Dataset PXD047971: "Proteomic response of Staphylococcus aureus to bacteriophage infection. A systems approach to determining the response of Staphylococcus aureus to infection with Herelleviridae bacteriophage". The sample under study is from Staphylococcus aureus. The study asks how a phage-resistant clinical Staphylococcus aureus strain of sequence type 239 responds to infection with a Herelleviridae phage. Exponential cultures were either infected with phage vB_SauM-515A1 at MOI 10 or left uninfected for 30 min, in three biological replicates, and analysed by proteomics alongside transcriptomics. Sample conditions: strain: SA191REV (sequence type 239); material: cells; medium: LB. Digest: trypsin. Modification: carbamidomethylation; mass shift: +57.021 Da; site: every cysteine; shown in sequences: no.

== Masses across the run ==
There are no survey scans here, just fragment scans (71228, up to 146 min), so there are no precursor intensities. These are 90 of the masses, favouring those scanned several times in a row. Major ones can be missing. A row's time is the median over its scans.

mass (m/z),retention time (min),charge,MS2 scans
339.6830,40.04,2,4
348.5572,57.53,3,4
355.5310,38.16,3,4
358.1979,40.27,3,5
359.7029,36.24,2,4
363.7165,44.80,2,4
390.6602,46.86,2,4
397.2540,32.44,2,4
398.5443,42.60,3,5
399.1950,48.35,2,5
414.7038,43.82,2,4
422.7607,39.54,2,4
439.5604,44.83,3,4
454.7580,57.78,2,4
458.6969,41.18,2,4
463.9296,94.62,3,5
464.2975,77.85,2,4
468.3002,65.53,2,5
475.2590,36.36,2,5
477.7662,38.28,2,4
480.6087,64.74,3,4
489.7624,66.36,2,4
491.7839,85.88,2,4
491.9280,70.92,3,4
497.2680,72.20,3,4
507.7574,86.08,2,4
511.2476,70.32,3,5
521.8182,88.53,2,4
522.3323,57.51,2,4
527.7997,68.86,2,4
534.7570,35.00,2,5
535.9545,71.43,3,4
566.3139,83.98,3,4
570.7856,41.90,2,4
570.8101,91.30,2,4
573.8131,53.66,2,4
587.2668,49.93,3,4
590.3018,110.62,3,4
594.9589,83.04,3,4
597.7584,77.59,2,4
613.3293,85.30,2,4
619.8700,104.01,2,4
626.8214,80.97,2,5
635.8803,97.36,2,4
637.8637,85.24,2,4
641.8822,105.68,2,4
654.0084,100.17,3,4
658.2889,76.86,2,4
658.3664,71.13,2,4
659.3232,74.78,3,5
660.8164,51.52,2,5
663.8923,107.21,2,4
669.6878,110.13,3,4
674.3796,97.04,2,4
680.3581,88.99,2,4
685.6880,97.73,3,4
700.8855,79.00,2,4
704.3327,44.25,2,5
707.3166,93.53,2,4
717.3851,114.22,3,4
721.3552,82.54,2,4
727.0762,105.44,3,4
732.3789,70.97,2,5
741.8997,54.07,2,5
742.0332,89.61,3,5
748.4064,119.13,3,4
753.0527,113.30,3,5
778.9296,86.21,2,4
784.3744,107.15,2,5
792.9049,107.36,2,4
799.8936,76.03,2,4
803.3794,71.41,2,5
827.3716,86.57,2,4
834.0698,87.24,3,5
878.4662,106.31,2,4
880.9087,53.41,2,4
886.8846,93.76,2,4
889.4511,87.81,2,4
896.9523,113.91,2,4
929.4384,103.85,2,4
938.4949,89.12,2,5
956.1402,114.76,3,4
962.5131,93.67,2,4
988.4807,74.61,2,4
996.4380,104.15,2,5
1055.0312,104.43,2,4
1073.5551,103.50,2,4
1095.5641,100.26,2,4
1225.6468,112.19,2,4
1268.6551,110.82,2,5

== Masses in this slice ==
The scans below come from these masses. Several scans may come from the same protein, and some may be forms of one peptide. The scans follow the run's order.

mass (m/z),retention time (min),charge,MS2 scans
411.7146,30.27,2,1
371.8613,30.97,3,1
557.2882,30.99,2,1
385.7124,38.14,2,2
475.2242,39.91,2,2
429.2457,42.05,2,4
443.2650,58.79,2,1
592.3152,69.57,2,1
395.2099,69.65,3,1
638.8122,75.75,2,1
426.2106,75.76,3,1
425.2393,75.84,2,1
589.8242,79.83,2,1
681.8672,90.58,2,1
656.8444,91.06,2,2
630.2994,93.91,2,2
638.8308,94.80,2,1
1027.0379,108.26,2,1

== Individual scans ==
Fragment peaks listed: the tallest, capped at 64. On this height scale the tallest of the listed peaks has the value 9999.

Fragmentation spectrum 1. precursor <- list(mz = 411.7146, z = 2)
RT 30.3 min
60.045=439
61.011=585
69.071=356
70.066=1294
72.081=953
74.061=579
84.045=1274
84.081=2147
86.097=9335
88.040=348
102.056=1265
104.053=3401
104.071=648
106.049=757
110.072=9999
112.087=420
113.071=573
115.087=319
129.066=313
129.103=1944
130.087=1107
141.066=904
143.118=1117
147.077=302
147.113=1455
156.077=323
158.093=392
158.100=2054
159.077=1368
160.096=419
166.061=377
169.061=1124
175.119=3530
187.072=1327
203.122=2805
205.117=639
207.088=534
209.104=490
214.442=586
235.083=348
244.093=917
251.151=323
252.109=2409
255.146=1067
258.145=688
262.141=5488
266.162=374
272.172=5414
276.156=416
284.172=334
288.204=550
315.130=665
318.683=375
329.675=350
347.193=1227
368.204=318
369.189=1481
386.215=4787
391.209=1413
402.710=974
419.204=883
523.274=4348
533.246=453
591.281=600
Ions assigned: 175.119 (y1+); 272.172 (y2+); 386.215 (y3+); 523.274 (y4+); 262.141 (y4++); 318.683 (y5++); 347.193 (y6++); 187.072 (b2+); 158.093 (y1-NH3+); 255.146 (y2-NH3+); 368.204 (y3-H2O+); 369.189 (y3-NH3+); 169.061 (b2-H2O+); 419.204 (b4-H2O+); 533.246 (b5-H2O+); 102.056 (a1+); 159.077 (a2+); 402.710 (precursor-H2O++); 251.151 (IH internal); 252.109 (HN internal); 70.066 (Imm-P); 84.045 (Imm-E-H2O); 86.097 (Imm-L/I); 110.072 (Imm-H); 112.087 (Imm-R-NH3)
Proposed peptide: EGIHNPR
Posterior probability: 0.99

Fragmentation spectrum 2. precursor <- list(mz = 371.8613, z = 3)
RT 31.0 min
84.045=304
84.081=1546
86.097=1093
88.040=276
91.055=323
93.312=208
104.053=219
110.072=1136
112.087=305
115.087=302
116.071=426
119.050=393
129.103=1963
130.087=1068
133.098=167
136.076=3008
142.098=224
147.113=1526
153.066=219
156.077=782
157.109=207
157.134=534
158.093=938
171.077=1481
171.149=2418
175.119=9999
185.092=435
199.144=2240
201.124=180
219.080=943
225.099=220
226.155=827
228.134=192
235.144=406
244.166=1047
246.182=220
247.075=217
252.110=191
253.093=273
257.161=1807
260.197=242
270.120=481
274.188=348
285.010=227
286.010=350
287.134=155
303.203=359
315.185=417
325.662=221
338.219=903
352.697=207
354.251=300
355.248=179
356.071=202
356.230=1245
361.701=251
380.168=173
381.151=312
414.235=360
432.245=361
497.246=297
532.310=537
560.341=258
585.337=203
Ions assigned: 147.113 (y1+); 260.197 (y2+); 585.337 (y5+); 361.701 (y6++); 129.103 (y1-H2O+); 130.087 (y1-NH3+); 352.697 (y6-H2O++); 235.144 (a2+); 84.045 (Imm-E-H2O); 84.081 (Imm-K-NH3); 86.097 (Imm-L/I); 110.072 (Imm-H); 136.076 (Imm-Y)
Proposed peptide: YVEHTSHLK
Posterior probability: 0.95

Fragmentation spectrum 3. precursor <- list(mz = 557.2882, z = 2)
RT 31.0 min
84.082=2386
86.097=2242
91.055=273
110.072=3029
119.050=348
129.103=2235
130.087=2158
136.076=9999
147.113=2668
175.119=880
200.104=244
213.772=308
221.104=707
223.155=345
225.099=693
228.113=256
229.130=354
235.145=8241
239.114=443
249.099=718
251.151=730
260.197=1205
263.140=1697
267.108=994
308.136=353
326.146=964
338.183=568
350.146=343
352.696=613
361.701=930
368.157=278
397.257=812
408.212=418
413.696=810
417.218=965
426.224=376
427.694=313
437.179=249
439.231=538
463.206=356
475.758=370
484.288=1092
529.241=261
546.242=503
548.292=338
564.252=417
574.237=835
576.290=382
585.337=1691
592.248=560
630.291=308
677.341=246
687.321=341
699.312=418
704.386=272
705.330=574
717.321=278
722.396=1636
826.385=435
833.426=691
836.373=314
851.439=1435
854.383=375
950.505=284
Same neutral mass as scan 2, at another charge and at about the same time. Shared peaks include scan 2's y1+, y2+, y5+ and y6++.
Ions assigned: 147.113 (y1+); 260.197 (y2+); 397.257 (y3+); 484.288 (y4+); 585.337 (y5+); 722.396 (y6+); 361.701 (y6++); 851.439 (y7+); 426.224 (y7++); 950.505 (y8+); 475.758 (y8++); 263.140 (b2+); 529.241 (b4+); 630.291 (b5+); 717.321 (b6+); 854.383 (b7+); 427.694 (b7++); 129.103 (y1-H2O+); 130.087 (y1-NH3+); 704.386 (y6-H2O+); 352.696 (y6-H2O++); 833.426 (y7-H2O+); 417.218 (y7-H2O++); 699.312 (b6-H2O+); 836.373 (b7-H2O+); 235.145 (a2+); 826.385 (a7+); 221.104 (HT-H2O internal); 223.155 (HL-CO internal); 225.099 (SH internal); 239.114 (HT internal); 249.099 (EH-H2O internal); 251.151 (HL internal); 267.108 (EH internal); 308.136 (HTS-H2O internal); 326.146 (HTS internal); 338.183 (SHL internal); 350.146 (EHT-H2O internal); 368.157 (EHT internal); 439.231 (TSHL internal); 463.206 (HTSH internal); 84.082 (Imm-K-NH3); 86.097 (Imm-L/I); 110.072 (Imm-H); 136.076 (Imm-Y)
Proposed peptide: YVEHTSHLK
Posterior probability: 0.99

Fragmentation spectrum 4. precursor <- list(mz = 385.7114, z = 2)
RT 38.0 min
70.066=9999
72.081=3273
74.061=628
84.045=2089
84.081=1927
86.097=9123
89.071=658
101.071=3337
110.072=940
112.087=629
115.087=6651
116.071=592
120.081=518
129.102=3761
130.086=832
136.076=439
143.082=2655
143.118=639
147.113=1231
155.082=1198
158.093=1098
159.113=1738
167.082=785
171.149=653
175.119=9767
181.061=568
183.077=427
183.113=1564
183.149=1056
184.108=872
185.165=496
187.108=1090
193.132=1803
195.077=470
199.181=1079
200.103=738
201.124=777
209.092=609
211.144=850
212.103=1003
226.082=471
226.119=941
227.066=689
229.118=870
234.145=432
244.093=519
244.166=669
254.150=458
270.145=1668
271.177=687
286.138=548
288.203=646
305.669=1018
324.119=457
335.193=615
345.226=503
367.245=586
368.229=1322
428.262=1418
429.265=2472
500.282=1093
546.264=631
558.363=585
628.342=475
Ions assigned: 175.119 (y1+); 288.203 (y2+); 500.282 (y4+); 628.342 (y5+); 143.082 (b2+); 158.093 (y1-NH3+); 271.177 (y2-NH3+); 367.245 (y3-H2O+); 368.229 (y3-NH3+); 305.669 (y5-H2O++); 115.087 (a2+); 183.149 (PL-CO internal); 200.103 (AQ internal); 211.144 (PL internal); 244.093 (QD internal); 70.066 (Imm-P); 84.045 (Imm-Q-NH3); 86.097 (Imm-L/I); 101.071 (Imm-Q); 112.087 (Imm-R-NH3)
Proposed peptide: AAQDPLR
Posterior probability: 0.85

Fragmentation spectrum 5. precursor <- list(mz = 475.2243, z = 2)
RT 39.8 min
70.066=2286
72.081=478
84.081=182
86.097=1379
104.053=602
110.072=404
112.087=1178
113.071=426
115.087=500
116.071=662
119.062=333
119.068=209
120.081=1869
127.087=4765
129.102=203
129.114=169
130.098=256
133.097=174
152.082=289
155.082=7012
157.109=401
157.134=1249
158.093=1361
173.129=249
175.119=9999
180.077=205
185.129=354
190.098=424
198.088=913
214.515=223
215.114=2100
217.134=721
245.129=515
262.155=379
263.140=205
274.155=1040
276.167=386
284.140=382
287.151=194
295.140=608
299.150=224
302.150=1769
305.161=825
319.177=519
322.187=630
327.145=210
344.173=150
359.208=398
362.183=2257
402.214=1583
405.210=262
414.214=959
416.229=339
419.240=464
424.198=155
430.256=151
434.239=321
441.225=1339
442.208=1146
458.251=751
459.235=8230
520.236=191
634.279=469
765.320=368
Ions assigned: 175.119 (y1+); 276.167 (y2+); 405.210 (y3+); 520.236 (y4+); 634.279 (y5+); 765.320 (y6+); 185.129 (b2+); 157.109 (y1-H2O+); 158.093 (y1-NH3+); 157.134 (a2+); 86.097 (Imm-L/I); 104.053 (Imm-M); 112.087 (Imm-R-NH3); 129.114 (Imm-R)
Proposed peptide: ALMNDETR
Posterior probability: 0.99

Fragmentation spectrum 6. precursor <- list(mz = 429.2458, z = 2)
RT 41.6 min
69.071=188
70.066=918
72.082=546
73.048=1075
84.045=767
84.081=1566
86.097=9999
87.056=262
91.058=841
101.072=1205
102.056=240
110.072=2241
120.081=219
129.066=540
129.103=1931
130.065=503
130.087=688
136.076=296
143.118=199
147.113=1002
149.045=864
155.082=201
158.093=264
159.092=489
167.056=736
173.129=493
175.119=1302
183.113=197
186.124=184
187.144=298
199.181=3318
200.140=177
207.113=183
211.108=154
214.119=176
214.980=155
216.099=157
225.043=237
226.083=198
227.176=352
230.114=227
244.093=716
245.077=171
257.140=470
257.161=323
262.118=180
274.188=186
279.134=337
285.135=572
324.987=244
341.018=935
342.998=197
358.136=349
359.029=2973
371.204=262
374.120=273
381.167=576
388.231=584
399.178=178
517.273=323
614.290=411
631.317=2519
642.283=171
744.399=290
Ions assigned: 175.119 (y1+); 274.188 (y2+); 388.231 (y3+); 517.273 (y4+); 631.317 (y5+); 744.399 (y6+); 227.176 (b2+); 158.093 (y1-NH3+); 257.161 (y2-NH3+); 371.204 (y3-NH3+); 614.290 (y5-NH3+); 199.181 (a2+); 186.124 (NV-CO internal); 214.119 (NV internal); 216.099 (NE-CO internal); 226.083 (NE-H2O internal); 244.093 (NE internal); 358.136 (NEN internal); 72.082 (Imm-V); 84.045 (Imm-E-H2O); 86.097 (Imm-L/I); 87.056 (Imm-N); 102.056 (Imm-E)
Proposed peptide: LINENVR
Posterior probability: 0.99

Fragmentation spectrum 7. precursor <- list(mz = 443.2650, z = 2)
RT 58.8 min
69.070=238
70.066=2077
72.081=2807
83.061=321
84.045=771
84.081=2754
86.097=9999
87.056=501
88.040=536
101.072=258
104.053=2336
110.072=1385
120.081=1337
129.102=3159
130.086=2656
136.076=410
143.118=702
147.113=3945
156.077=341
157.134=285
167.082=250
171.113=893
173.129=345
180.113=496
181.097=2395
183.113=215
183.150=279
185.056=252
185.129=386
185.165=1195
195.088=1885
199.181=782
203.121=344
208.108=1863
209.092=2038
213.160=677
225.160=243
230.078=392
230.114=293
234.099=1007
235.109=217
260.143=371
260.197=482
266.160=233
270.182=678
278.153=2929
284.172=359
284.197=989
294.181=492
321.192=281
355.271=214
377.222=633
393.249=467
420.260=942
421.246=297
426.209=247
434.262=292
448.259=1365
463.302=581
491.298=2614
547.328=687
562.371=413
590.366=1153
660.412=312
Ions assigned: 147.113 (y1+); 278.153 (y2+); 377.222 (y3+); 448.259 (y4+); 547.328 (y5+); 660.412 (y6+); 129.102 (y1-H2O+); 130.086 (y1-NH3+); 260.143 (y2-H2O+); 208.108 (b2-H2O+); 209.092 (b2-NH3+); 321.192 (b3-H2O+); 420.260 (b4-H2O+); 421.246 (b4-NH3+); 491.298 (b5-H2O+); 590.366 (b6-H2O+); 101.072 (a1+); 434.262 (precursor-H2O++); 143.118 (VA-CO internal); 171.113 (VA internal); 185.165 (IV-CO internal); 213.160 (IV internal); 270.182 (VAV internal); 284.197 (IVA internal); 70.066 (Imm-P); 72.081 (Imm-V); 84.045 (Imm-Q-NH3); 84.081 (Imm-K-NH3); 86.097 (Imm-L/I); 104.053 (Imm-M)
Proposed peptide: QPIVAVMK
Posterior probability: 0.99

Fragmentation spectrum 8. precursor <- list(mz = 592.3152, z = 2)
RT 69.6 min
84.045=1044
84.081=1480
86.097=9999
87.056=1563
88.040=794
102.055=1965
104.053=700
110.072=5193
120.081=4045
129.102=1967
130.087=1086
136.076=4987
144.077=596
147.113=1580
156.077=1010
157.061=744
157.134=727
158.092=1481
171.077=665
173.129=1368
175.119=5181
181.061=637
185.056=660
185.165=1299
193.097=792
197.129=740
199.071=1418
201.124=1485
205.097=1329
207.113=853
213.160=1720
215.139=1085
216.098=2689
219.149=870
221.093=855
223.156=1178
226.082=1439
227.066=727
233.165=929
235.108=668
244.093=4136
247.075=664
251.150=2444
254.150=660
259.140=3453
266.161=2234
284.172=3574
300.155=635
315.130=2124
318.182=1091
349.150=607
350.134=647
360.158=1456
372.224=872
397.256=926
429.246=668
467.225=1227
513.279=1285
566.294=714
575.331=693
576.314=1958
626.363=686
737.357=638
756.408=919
Ions assigned: 147.113 (y1+); 284.172 (y2+); 397.256 (y3+); 756.408 (y6+); 244.093 (b2+); 315.130 (b3+); 129.102 (y1-H2O+); 130.087 (y1-NH3+); 266.161 (y2-H2O+); 226.082 (b2-H2O+); 227.066 (b2-NH3+); 87.056 (a1+); 216.098 (a2+); 300.155 (AID internal); 360.158 (IDM internal); 84.045 (Imm-E-H2O); 84.081 (Imm-K-NH3); 86.097 (Imm-L/I); 88.040 (Imm-D); 102.055 (Imm-E); 104.053 (Imm-M); 110.072 (Imm-H)
Proposed peptide: NEAIDMLIHK
Posterior probability: 0.90

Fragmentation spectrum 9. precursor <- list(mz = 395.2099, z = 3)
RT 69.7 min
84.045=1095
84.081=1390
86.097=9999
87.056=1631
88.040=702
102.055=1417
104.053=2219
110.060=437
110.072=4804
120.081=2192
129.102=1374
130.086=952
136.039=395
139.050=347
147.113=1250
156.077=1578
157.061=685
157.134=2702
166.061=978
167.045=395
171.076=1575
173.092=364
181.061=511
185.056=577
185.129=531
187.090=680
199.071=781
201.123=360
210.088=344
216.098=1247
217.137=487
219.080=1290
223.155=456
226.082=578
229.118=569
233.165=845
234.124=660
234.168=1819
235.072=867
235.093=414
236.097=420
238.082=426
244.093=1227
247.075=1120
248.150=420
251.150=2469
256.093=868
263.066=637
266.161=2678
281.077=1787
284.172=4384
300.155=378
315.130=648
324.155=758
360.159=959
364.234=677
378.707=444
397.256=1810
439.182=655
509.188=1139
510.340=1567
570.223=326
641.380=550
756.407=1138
Same neutral mass as scan 8, in a different charge state and at about the same time. Shared peaks include that scan's b2+, b3+, y1+, y2+, y3+ and y6+.
Ions assigned: 147.113 (y1+); 284.172 (y2+); 397.256 (y3+); 510.340 (y4+); 641.380 (y5+); 756.407 (y6+); 378.707 (y6++); 244.093 (b2+); 315.130 (b3+); 129.102 (y1-H2O+); 130.086 (y1-NH3+); 266.161 (y2-H2O+); 226.082 (b2-H2O+); 87.056 (a1+); 216.098 (a2+); 157.134 (AI-CO internal); 185.129 (AI internal); 201.123 (ID-CO internal); 219.080 (DM-CO internal); 223.155 (IH-CO internal); 229.118 (ID internal); 247.075 (DM internal); 251.150 (IH internal); 300.155 (AID internal); 360.159 (IDM internal); 364.234 (LIH internal); 84.045 (Imm-E-H2O); 84.081 (Imm-K-NH3); 86.097 (Imm-L/I); 88.040 (Imm-D); 102.055 (Imm-E); 104.053 (Imm-M); 110.072 (Imm-H)
Proposed peptide: NEAIDMLIHK
Posterior probability: 0.99

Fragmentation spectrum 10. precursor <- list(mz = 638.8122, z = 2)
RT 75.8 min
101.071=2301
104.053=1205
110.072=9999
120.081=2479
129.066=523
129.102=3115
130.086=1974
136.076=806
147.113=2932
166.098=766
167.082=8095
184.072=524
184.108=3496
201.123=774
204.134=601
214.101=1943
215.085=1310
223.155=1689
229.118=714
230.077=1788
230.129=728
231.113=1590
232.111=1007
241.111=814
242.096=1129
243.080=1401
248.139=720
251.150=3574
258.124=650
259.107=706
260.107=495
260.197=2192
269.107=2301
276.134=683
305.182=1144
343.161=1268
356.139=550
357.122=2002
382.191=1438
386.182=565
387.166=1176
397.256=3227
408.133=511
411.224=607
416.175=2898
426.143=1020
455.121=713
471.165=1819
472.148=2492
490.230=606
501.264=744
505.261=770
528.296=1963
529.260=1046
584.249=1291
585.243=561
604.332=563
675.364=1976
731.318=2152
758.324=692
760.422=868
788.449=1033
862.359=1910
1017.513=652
Ions assigned: 147.113 (y1+); 260.197 (y2+); 397.256 (y3+); 528.296 (y4+); 675.364 (y5+); 788.449 (y6+); 1017.513 (y8+); 260.107 (b2+); 129.102 (y1-H2O+); 130.086 (y1-NH3+); 242.096 (b2-H2O+); 243.080 (b2-NH3+); 356.139 (b3-H2O+); 357.122 (b3-NH3+); 471.165 (b4-H2O+); 472.148 (b4-NH3+); 584.249 (b5-H2O+); 731.318 (b6-H2O+); 862.359 (b7-H2O+); 101.071 (a1+); 232.111 (a2+); 201.123 (DL-CO internal); 223.155 (HL-CO internal); 229.118 (DL internal); 230.077 (ND internal); 241.111 (MH-CO internal); 251.150 (HL internal); 269.107 (MH internal); 343.161 (NDL internal); 382.191 (MHL internal); 416.175 (FMH internal); 490.230 (NDLF internal); 529.260 (LFMH internal); 104.053 (Imm-M); 110.072 (Imm-H); 120.081 (Imm-F)
Proposed peptide: QMNDLFMHLK
Posterior probability: 0.99
Probably co-isolated: QFQIGVVAETGK/2 at m/z 638.85, with 204.134 (y2+); 276.134 (b2+); 305.182 (y3+); 505.261 (y5+); 604.332 (y6+); 760.422 (y8+)

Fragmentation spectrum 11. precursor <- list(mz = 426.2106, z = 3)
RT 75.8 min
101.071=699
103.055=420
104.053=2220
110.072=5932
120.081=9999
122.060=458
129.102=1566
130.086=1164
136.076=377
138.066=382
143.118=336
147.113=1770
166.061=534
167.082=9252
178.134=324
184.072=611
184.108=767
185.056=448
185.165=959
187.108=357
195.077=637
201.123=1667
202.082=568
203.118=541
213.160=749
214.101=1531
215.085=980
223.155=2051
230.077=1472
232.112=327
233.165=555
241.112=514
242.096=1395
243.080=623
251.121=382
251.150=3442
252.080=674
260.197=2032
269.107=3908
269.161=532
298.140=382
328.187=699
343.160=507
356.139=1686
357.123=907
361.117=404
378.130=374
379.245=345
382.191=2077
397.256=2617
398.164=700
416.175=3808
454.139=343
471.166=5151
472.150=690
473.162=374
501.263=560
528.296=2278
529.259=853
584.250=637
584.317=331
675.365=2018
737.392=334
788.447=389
Same neutral mass as scan 10, at another charge and at about the same time. The peaks in common include scan 10's y1+, y2+, y3+, y4+, y5+ and y6+.
Ions assigned: 147.113 (y1+); 260.197 (y2+); 397.256 (y3+); 528.296 (y4+); 675.365 (y5+); 788.447 (y6+); 129.102 (y1-H2O+); 130.086 (y1-NH3+); 379.245 (y3-H2O+); 242.096 (b2-H2O+); 243.080 (b2-NH3+); 356.139 (b3-H2O+); 357.123 (b3-NH3+); 471.166 (b4-H2O+); 472.150 (b4-NH3+); 584.250 (b5-H2O+); 101.071 (a1+); 232.112 (a2+); 202.082 (ND-CO internal); 223.155 (HL-CO internal); 230.077 (ND internal); 241.112 (MH-CO internal); 251.150 (HL internal); 269.107 (MH internal); 343.160 (NDL internal); 361.117 (MND internal); 382.191 (MHL internal); 416.175 (FMH internal); 529.259 (LFMH internal); 104.053 (Imm-M); 110.072 (Imm-H); 120.081 (Imm-F)
Proposed peptide: QMNDLFMHLK
Posterior probability: 0.99

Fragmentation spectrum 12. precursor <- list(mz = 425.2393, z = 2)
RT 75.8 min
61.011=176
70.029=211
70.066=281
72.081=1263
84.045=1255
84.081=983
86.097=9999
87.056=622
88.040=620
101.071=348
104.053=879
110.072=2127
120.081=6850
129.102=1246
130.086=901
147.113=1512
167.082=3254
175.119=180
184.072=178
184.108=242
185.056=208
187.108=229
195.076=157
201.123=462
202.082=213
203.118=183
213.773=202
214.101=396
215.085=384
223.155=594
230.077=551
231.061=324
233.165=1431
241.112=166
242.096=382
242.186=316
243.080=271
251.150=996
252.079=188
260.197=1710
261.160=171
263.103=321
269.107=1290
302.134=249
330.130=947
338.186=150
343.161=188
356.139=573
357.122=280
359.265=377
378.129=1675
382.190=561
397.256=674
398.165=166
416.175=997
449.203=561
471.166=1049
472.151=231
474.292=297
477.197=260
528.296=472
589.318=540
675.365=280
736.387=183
Ions assigned: 147.113 (y1+); 260.197 (y2+); 359.265 (y3+); 474.292 (y4+); 589.318 (y5+); 736.387 (y6+); 261.160 (b2+); 129.102 (y1-H2O+); 130.086 (y1-NH3+); 242.186 (y2-H2O+); 233.165 (a2+); 231.061 (DD internal); 263.103 (FD internal); 330.130 (DDV internal); 378.129 (FDD internal); 477.197 (FDDV internal); 72.081 (Imm-V); 84.081 (Imm-K-NH3); 86.097 (Imm-L/I); 88.040 (Imm-D); 120.081 (Imm-F)
Proposed peptide: LFDDVLK
Posterior probability: 0.95

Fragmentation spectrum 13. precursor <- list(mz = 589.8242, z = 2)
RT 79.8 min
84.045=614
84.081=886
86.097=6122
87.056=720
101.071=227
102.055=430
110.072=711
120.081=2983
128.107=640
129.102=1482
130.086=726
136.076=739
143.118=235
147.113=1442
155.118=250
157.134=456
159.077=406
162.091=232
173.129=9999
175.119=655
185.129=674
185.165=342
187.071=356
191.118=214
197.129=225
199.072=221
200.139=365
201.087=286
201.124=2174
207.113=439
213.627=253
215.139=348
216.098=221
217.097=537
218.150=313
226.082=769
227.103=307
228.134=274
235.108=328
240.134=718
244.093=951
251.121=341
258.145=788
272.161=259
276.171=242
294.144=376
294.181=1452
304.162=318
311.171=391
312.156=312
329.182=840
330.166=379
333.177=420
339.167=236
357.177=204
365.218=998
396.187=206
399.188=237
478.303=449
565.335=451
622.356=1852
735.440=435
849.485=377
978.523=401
Ions assigned: 147.113 (y1+); 294.181 (y2+); 365.218 (y3+); 478.303 (y4+); 565.335 (y5+); 622.356 (y6+); 735.440 (y7+); 849.485 (y8+); 978.523 (y9+); 201.124 (b2+); 330.166 (b3+); 129.102 (y1-H2O+); 130.086 (y1-NH3+); 276.171 (y2-H2O+); 312.156 (b3-H2O+); 173.129 (a2+); 157.134 (LA-CO internal); 185.129 (LA internal); 200.139 (NI-CO internal); 216.098 (EN-CO internal); 226.082 (EN-H2O internal); 228.134 (NI internal); 240.134 (IGS-H2O internal); 244.093 (EN internal); 258.145 (IGS internal); 272.161 (SLA internal); 329.182 (GSLA internal); 339.167 (IEN-H2O internal); 357.177 (IEN internal); 84.045 (Imm-E-H2O); 84.081 (Imm-K-NH3); 86.097 (Imm-L/I); 87.056 (Imm-N); 102.055 (Imm-E); 120.081 (Imm-F)
Proposed peptide: SIENIGSLAFK
Posterior probability: 0.99

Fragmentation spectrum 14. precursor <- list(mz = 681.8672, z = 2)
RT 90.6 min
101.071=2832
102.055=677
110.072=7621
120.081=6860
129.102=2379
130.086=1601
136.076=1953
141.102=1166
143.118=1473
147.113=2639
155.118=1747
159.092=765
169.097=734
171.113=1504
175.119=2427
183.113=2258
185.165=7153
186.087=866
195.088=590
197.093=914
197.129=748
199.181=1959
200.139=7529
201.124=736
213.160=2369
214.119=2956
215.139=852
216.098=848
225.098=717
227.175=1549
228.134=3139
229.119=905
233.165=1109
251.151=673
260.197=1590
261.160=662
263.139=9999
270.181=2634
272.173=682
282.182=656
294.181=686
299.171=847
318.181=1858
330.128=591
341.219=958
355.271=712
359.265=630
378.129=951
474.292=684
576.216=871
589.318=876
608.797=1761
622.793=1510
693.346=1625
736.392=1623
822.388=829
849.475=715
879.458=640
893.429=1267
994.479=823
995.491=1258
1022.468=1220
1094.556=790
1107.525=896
Against scan 12, the neutral mass is about 513.26 Da heavier. Shared peaks include scan 12's y1+, y2+, y3+, y4+, y5+ and y6+.
Ions assigned: 147.113 (y1+); 260.197 (y2+); 359.265 (y3+); 474.292 (y4+); 589.318 (y5+); 736.392 (y6+); 849.475 (y7+); 171.113 (b2+); 299.171 (b3+); 129.102 (y1-H2O+); 130.086 (y1-NH3+); 143.118 (a2+); 101.071 (Imm-Q); 120.081 (Imm-F)
Proposed peptide: IGQTNLFDDVLK
Posterior probability: 0.99

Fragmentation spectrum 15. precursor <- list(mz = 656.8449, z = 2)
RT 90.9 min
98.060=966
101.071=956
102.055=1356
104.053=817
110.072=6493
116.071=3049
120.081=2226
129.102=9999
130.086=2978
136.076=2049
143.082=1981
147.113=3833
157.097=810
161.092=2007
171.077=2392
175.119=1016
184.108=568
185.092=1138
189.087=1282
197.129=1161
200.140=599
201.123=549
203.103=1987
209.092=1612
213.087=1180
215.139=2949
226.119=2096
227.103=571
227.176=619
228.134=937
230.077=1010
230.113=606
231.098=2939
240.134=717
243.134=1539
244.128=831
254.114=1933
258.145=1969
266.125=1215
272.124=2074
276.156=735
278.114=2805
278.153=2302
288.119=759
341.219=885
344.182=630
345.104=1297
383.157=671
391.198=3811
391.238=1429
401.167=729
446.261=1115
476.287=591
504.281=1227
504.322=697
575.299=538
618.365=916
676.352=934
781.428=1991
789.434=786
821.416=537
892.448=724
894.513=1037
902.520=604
Ions assigned: 147.113 (y1+); 278.153 (y2+); 391.238 (y3+); 504.322 (y4+); 618.365 (y5+); 781.428 (y6+); 894.513 (y7+); 189.087 (b2+); 129.102 (y1-H2O+); 130.086 (y1-NH3+); 171.077 (b2-H2O+); 272.124 (b3-H2O+); 401.167 (b4-H2O+); 161.092 (a2+); 341.219 (NLL internal); 344.182 (TEI internal); 391.198 (IYN internal); 504.281 (IYNL internal); 102.055 (Imm-E); 104.053 (Imm-M); 136.076 (Imm-Y)
Proposed peptide: STTEIYNLLMK
Posterior probability: 0.99

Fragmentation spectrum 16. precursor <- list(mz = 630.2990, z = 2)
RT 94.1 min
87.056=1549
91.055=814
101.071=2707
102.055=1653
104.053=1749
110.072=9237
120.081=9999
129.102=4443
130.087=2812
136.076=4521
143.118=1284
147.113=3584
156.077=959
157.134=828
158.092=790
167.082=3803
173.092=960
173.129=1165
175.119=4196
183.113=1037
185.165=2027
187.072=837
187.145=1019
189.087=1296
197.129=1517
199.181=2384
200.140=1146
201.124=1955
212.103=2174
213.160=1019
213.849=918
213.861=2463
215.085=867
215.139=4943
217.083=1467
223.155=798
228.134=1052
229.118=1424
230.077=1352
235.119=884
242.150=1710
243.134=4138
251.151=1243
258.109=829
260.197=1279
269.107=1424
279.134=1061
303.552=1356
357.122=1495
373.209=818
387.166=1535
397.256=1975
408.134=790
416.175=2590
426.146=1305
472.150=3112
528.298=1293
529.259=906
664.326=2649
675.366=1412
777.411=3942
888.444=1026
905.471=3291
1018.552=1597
Against scan 10, the neutral mass is about 17.03 Da lighter. The peaks in common include scan 10's y1+, y2+, y3+, y4+ and y5+.
Ions assigned: 147.113 (y1+); 260.197 (y2+); 397.256 (y3+); 528.298 (y4+); 675.366 (y5+); 357.122 (b3+); 472.150 (b4+); 129.102 (y1-H2O+); 130.087 (y1-NH3+); 215.085 (a2+); 416.175 (FMH internal); 529.259 (LFMH internal); 87.056 (Imm-N); 101.071 (Imm-Q); 104.053 (Imm-M); 110.072 (Imm-H); 120.081 (Imm-F)
Proposed peptide: (-17.03)-QMNDLFMHLK
Posterior probability: 0.99

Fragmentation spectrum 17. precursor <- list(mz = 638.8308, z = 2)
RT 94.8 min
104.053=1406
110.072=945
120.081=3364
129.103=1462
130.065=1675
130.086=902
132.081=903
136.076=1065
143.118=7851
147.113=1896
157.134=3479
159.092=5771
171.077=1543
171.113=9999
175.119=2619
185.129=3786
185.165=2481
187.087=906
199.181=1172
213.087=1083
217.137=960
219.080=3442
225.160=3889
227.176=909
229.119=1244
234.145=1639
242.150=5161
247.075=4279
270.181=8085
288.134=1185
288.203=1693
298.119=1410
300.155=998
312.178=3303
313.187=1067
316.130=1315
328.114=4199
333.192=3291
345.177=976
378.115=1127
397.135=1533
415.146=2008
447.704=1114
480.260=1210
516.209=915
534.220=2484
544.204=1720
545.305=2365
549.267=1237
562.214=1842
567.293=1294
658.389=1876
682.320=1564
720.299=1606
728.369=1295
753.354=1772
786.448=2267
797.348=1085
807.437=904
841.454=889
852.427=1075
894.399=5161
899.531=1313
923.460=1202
Ions assigned: 147.113 (y1+); 333.192 (y2+); 480.260 (y3+); 567.293 (y4+); 682.320 (y5+); 797.348 (y6+); 894.399 (y7+); 447.704 (y7++); 171.113 (b2+); 270.181 (b3+); 129.103 (y1-H2O+); 130.086 (y1-NH3+); 143.118 (a2+); 328.114 (PDD internal); 415.146 (PDDS internal); 562.214 (PDDSF internal); 120.081 (Imm-F); 159.092 (Imm-W)
Proposed peptide: GLVIPDDSFWK
Posterior probability: 0.99

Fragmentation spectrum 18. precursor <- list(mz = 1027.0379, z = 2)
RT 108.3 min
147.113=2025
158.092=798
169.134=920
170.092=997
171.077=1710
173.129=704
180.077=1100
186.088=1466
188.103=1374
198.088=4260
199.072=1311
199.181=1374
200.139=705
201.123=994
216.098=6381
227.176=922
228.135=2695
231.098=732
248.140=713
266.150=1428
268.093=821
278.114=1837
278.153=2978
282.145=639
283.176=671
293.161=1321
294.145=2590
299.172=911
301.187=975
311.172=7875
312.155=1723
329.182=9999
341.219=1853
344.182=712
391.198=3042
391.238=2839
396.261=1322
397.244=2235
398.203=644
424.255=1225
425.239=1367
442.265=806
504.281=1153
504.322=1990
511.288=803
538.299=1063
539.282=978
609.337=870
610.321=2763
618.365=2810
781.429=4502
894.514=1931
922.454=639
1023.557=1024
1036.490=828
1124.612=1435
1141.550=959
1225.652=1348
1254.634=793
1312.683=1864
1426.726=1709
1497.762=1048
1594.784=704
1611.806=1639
Relative to scan 15, the neutral mass is about 740.39 Da heavier. Recurring here: that scan's y1+, y2+, y3+, y4+, y5+, y6+ and y7+.
Ions assigned: 147.113 (y1+); 278.153 (y2+); 391.238 (y3+); 504.322 (y4+); 618.365 (y5+); 781.429 (y6+); 894.514 (y7+); 1023.557 (y8+); 1124.612 (y9+); 1225.652 (y10+); 1312.683 (y11+); 1426.726 (y12+); 1497.762 (y13+); 1611.806 (y14+); 216.098 (b2+); 329.182 (b3+); 442.265 (b4+); 1594.784 (y14-NH3+); 198.088 (b2-H2O+); 199.072 (b2-NH3+); 311.172 (b3-H2O+); 312.155 (b3-NH3+); 424.255 (b4-H2O+); 425.239 (b4-NH3+); 538.299 (b5-H2O+); 539.282 (b5-NH3+); 609.337 (b6-H2O+); 610.321 (b6-NH3+); 1141.550 (b11-H2O+); 1254.634 (b12-H2O+); 188.103 (a2+); 301.187 (a3+); 158.092 (NA-CO internal); 173.129 (SL-CO internal); 186.088 (NA internal); 199.181 (LI-CO internal); 200.139 (IN-CO internal); 201.123 (SL internal); 227.176 (LI internal); 228.135 (IN internal); 231.098 (TE internal); 278.114 (YN internal); 299.172 (INA internal); 341.219 (LIN internal); 344.182 (TEI internal); 391.198 (IYN internal); 504.281 (IYNL internal)
Proposed peptide: QSLINANSTTEIYNLLMK
Posterior probability: 0.99

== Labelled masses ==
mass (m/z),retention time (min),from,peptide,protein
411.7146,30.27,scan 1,EGIHNPR,PTS mannose transporter subunit IIABC (A0A641A9I1)
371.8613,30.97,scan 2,YVEHTSHLK,PTS mannose transporter subunit IIABC (A0A641A9I1)
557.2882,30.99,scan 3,YVEHTSHLK,PTS mannose transporter subunit IIABC (A0A641A9I1)
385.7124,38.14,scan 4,AAQDPLR,PTS mannose transporter subunit IIABC (A0A641A9I1)
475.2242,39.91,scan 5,ALMNDETR,PTS mannose transporter subunit IIABC (A0A641A9I1)
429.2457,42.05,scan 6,LINENVR,PTS mannose transporter subunit IIABC (A0A641A9I1)
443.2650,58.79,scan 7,QPIVAVMK,PTS mannose transporter subunit IIABC (A0A641A9I1)
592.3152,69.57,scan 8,NEAIDMLIHK,PTS mannose transporter subunit IIABC (A0A641A9I1)
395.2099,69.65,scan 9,NEAIDMLIHK,PTS mannose transporter subunit IIABC (A0A641A9I1)
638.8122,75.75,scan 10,QMNDLFMHLK,Uncharacterized protein (X5E0N6)
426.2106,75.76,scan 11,QMNDLFMHLK,Uncharacterized protein (X5E0N6)
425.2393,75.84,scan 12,LFDDVLK,Uncharacterized protein (X5E0N6)
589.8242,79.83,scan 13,SIENIGSLAFK,PTS mannose transporter subunit IIABC (A0A641A9I1)
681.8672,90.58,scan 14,IGQTNLFDDVLK,Uncharacterized protein (X5E0N6)
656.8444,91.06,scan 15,STTEIYNLLMK,PTS mannose transporter subunit IIABC (A0A641A9I1)
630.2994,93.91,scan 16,(-17.03)-QMNDLFMHLK,Uncharacterized protein (X5E0N6)
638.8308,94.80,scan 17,GLVIPDDSFWK,PTS mannose transporter subunit IIABC (A0A641A9I1)
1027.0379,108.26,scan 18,QSLINANSTTEIYNLLMK,PTS mannose transporter subunit IIABC (A0A641A9I1)

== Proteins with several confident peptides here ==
- Scans 1, 2, 3, 4, 5, 6, 7, 8, 9, 13, 15, 17 and 18: 11 peptides of PTS mannose transporter subunit IIABC (D7S40_05150, A0A641A9I1). These scans cover residues 77-90, 161-182, 391-397, 523-532, 538-546, 576-583 and 624-649 of its 650 residues.
- Scans 10, 11, 12, 14 and 16: 3 peptides of Uncharacterized protein (ACR79_02745, X5E0N6). These scans cover residues 2-13 and 47-56 of its 104 residues.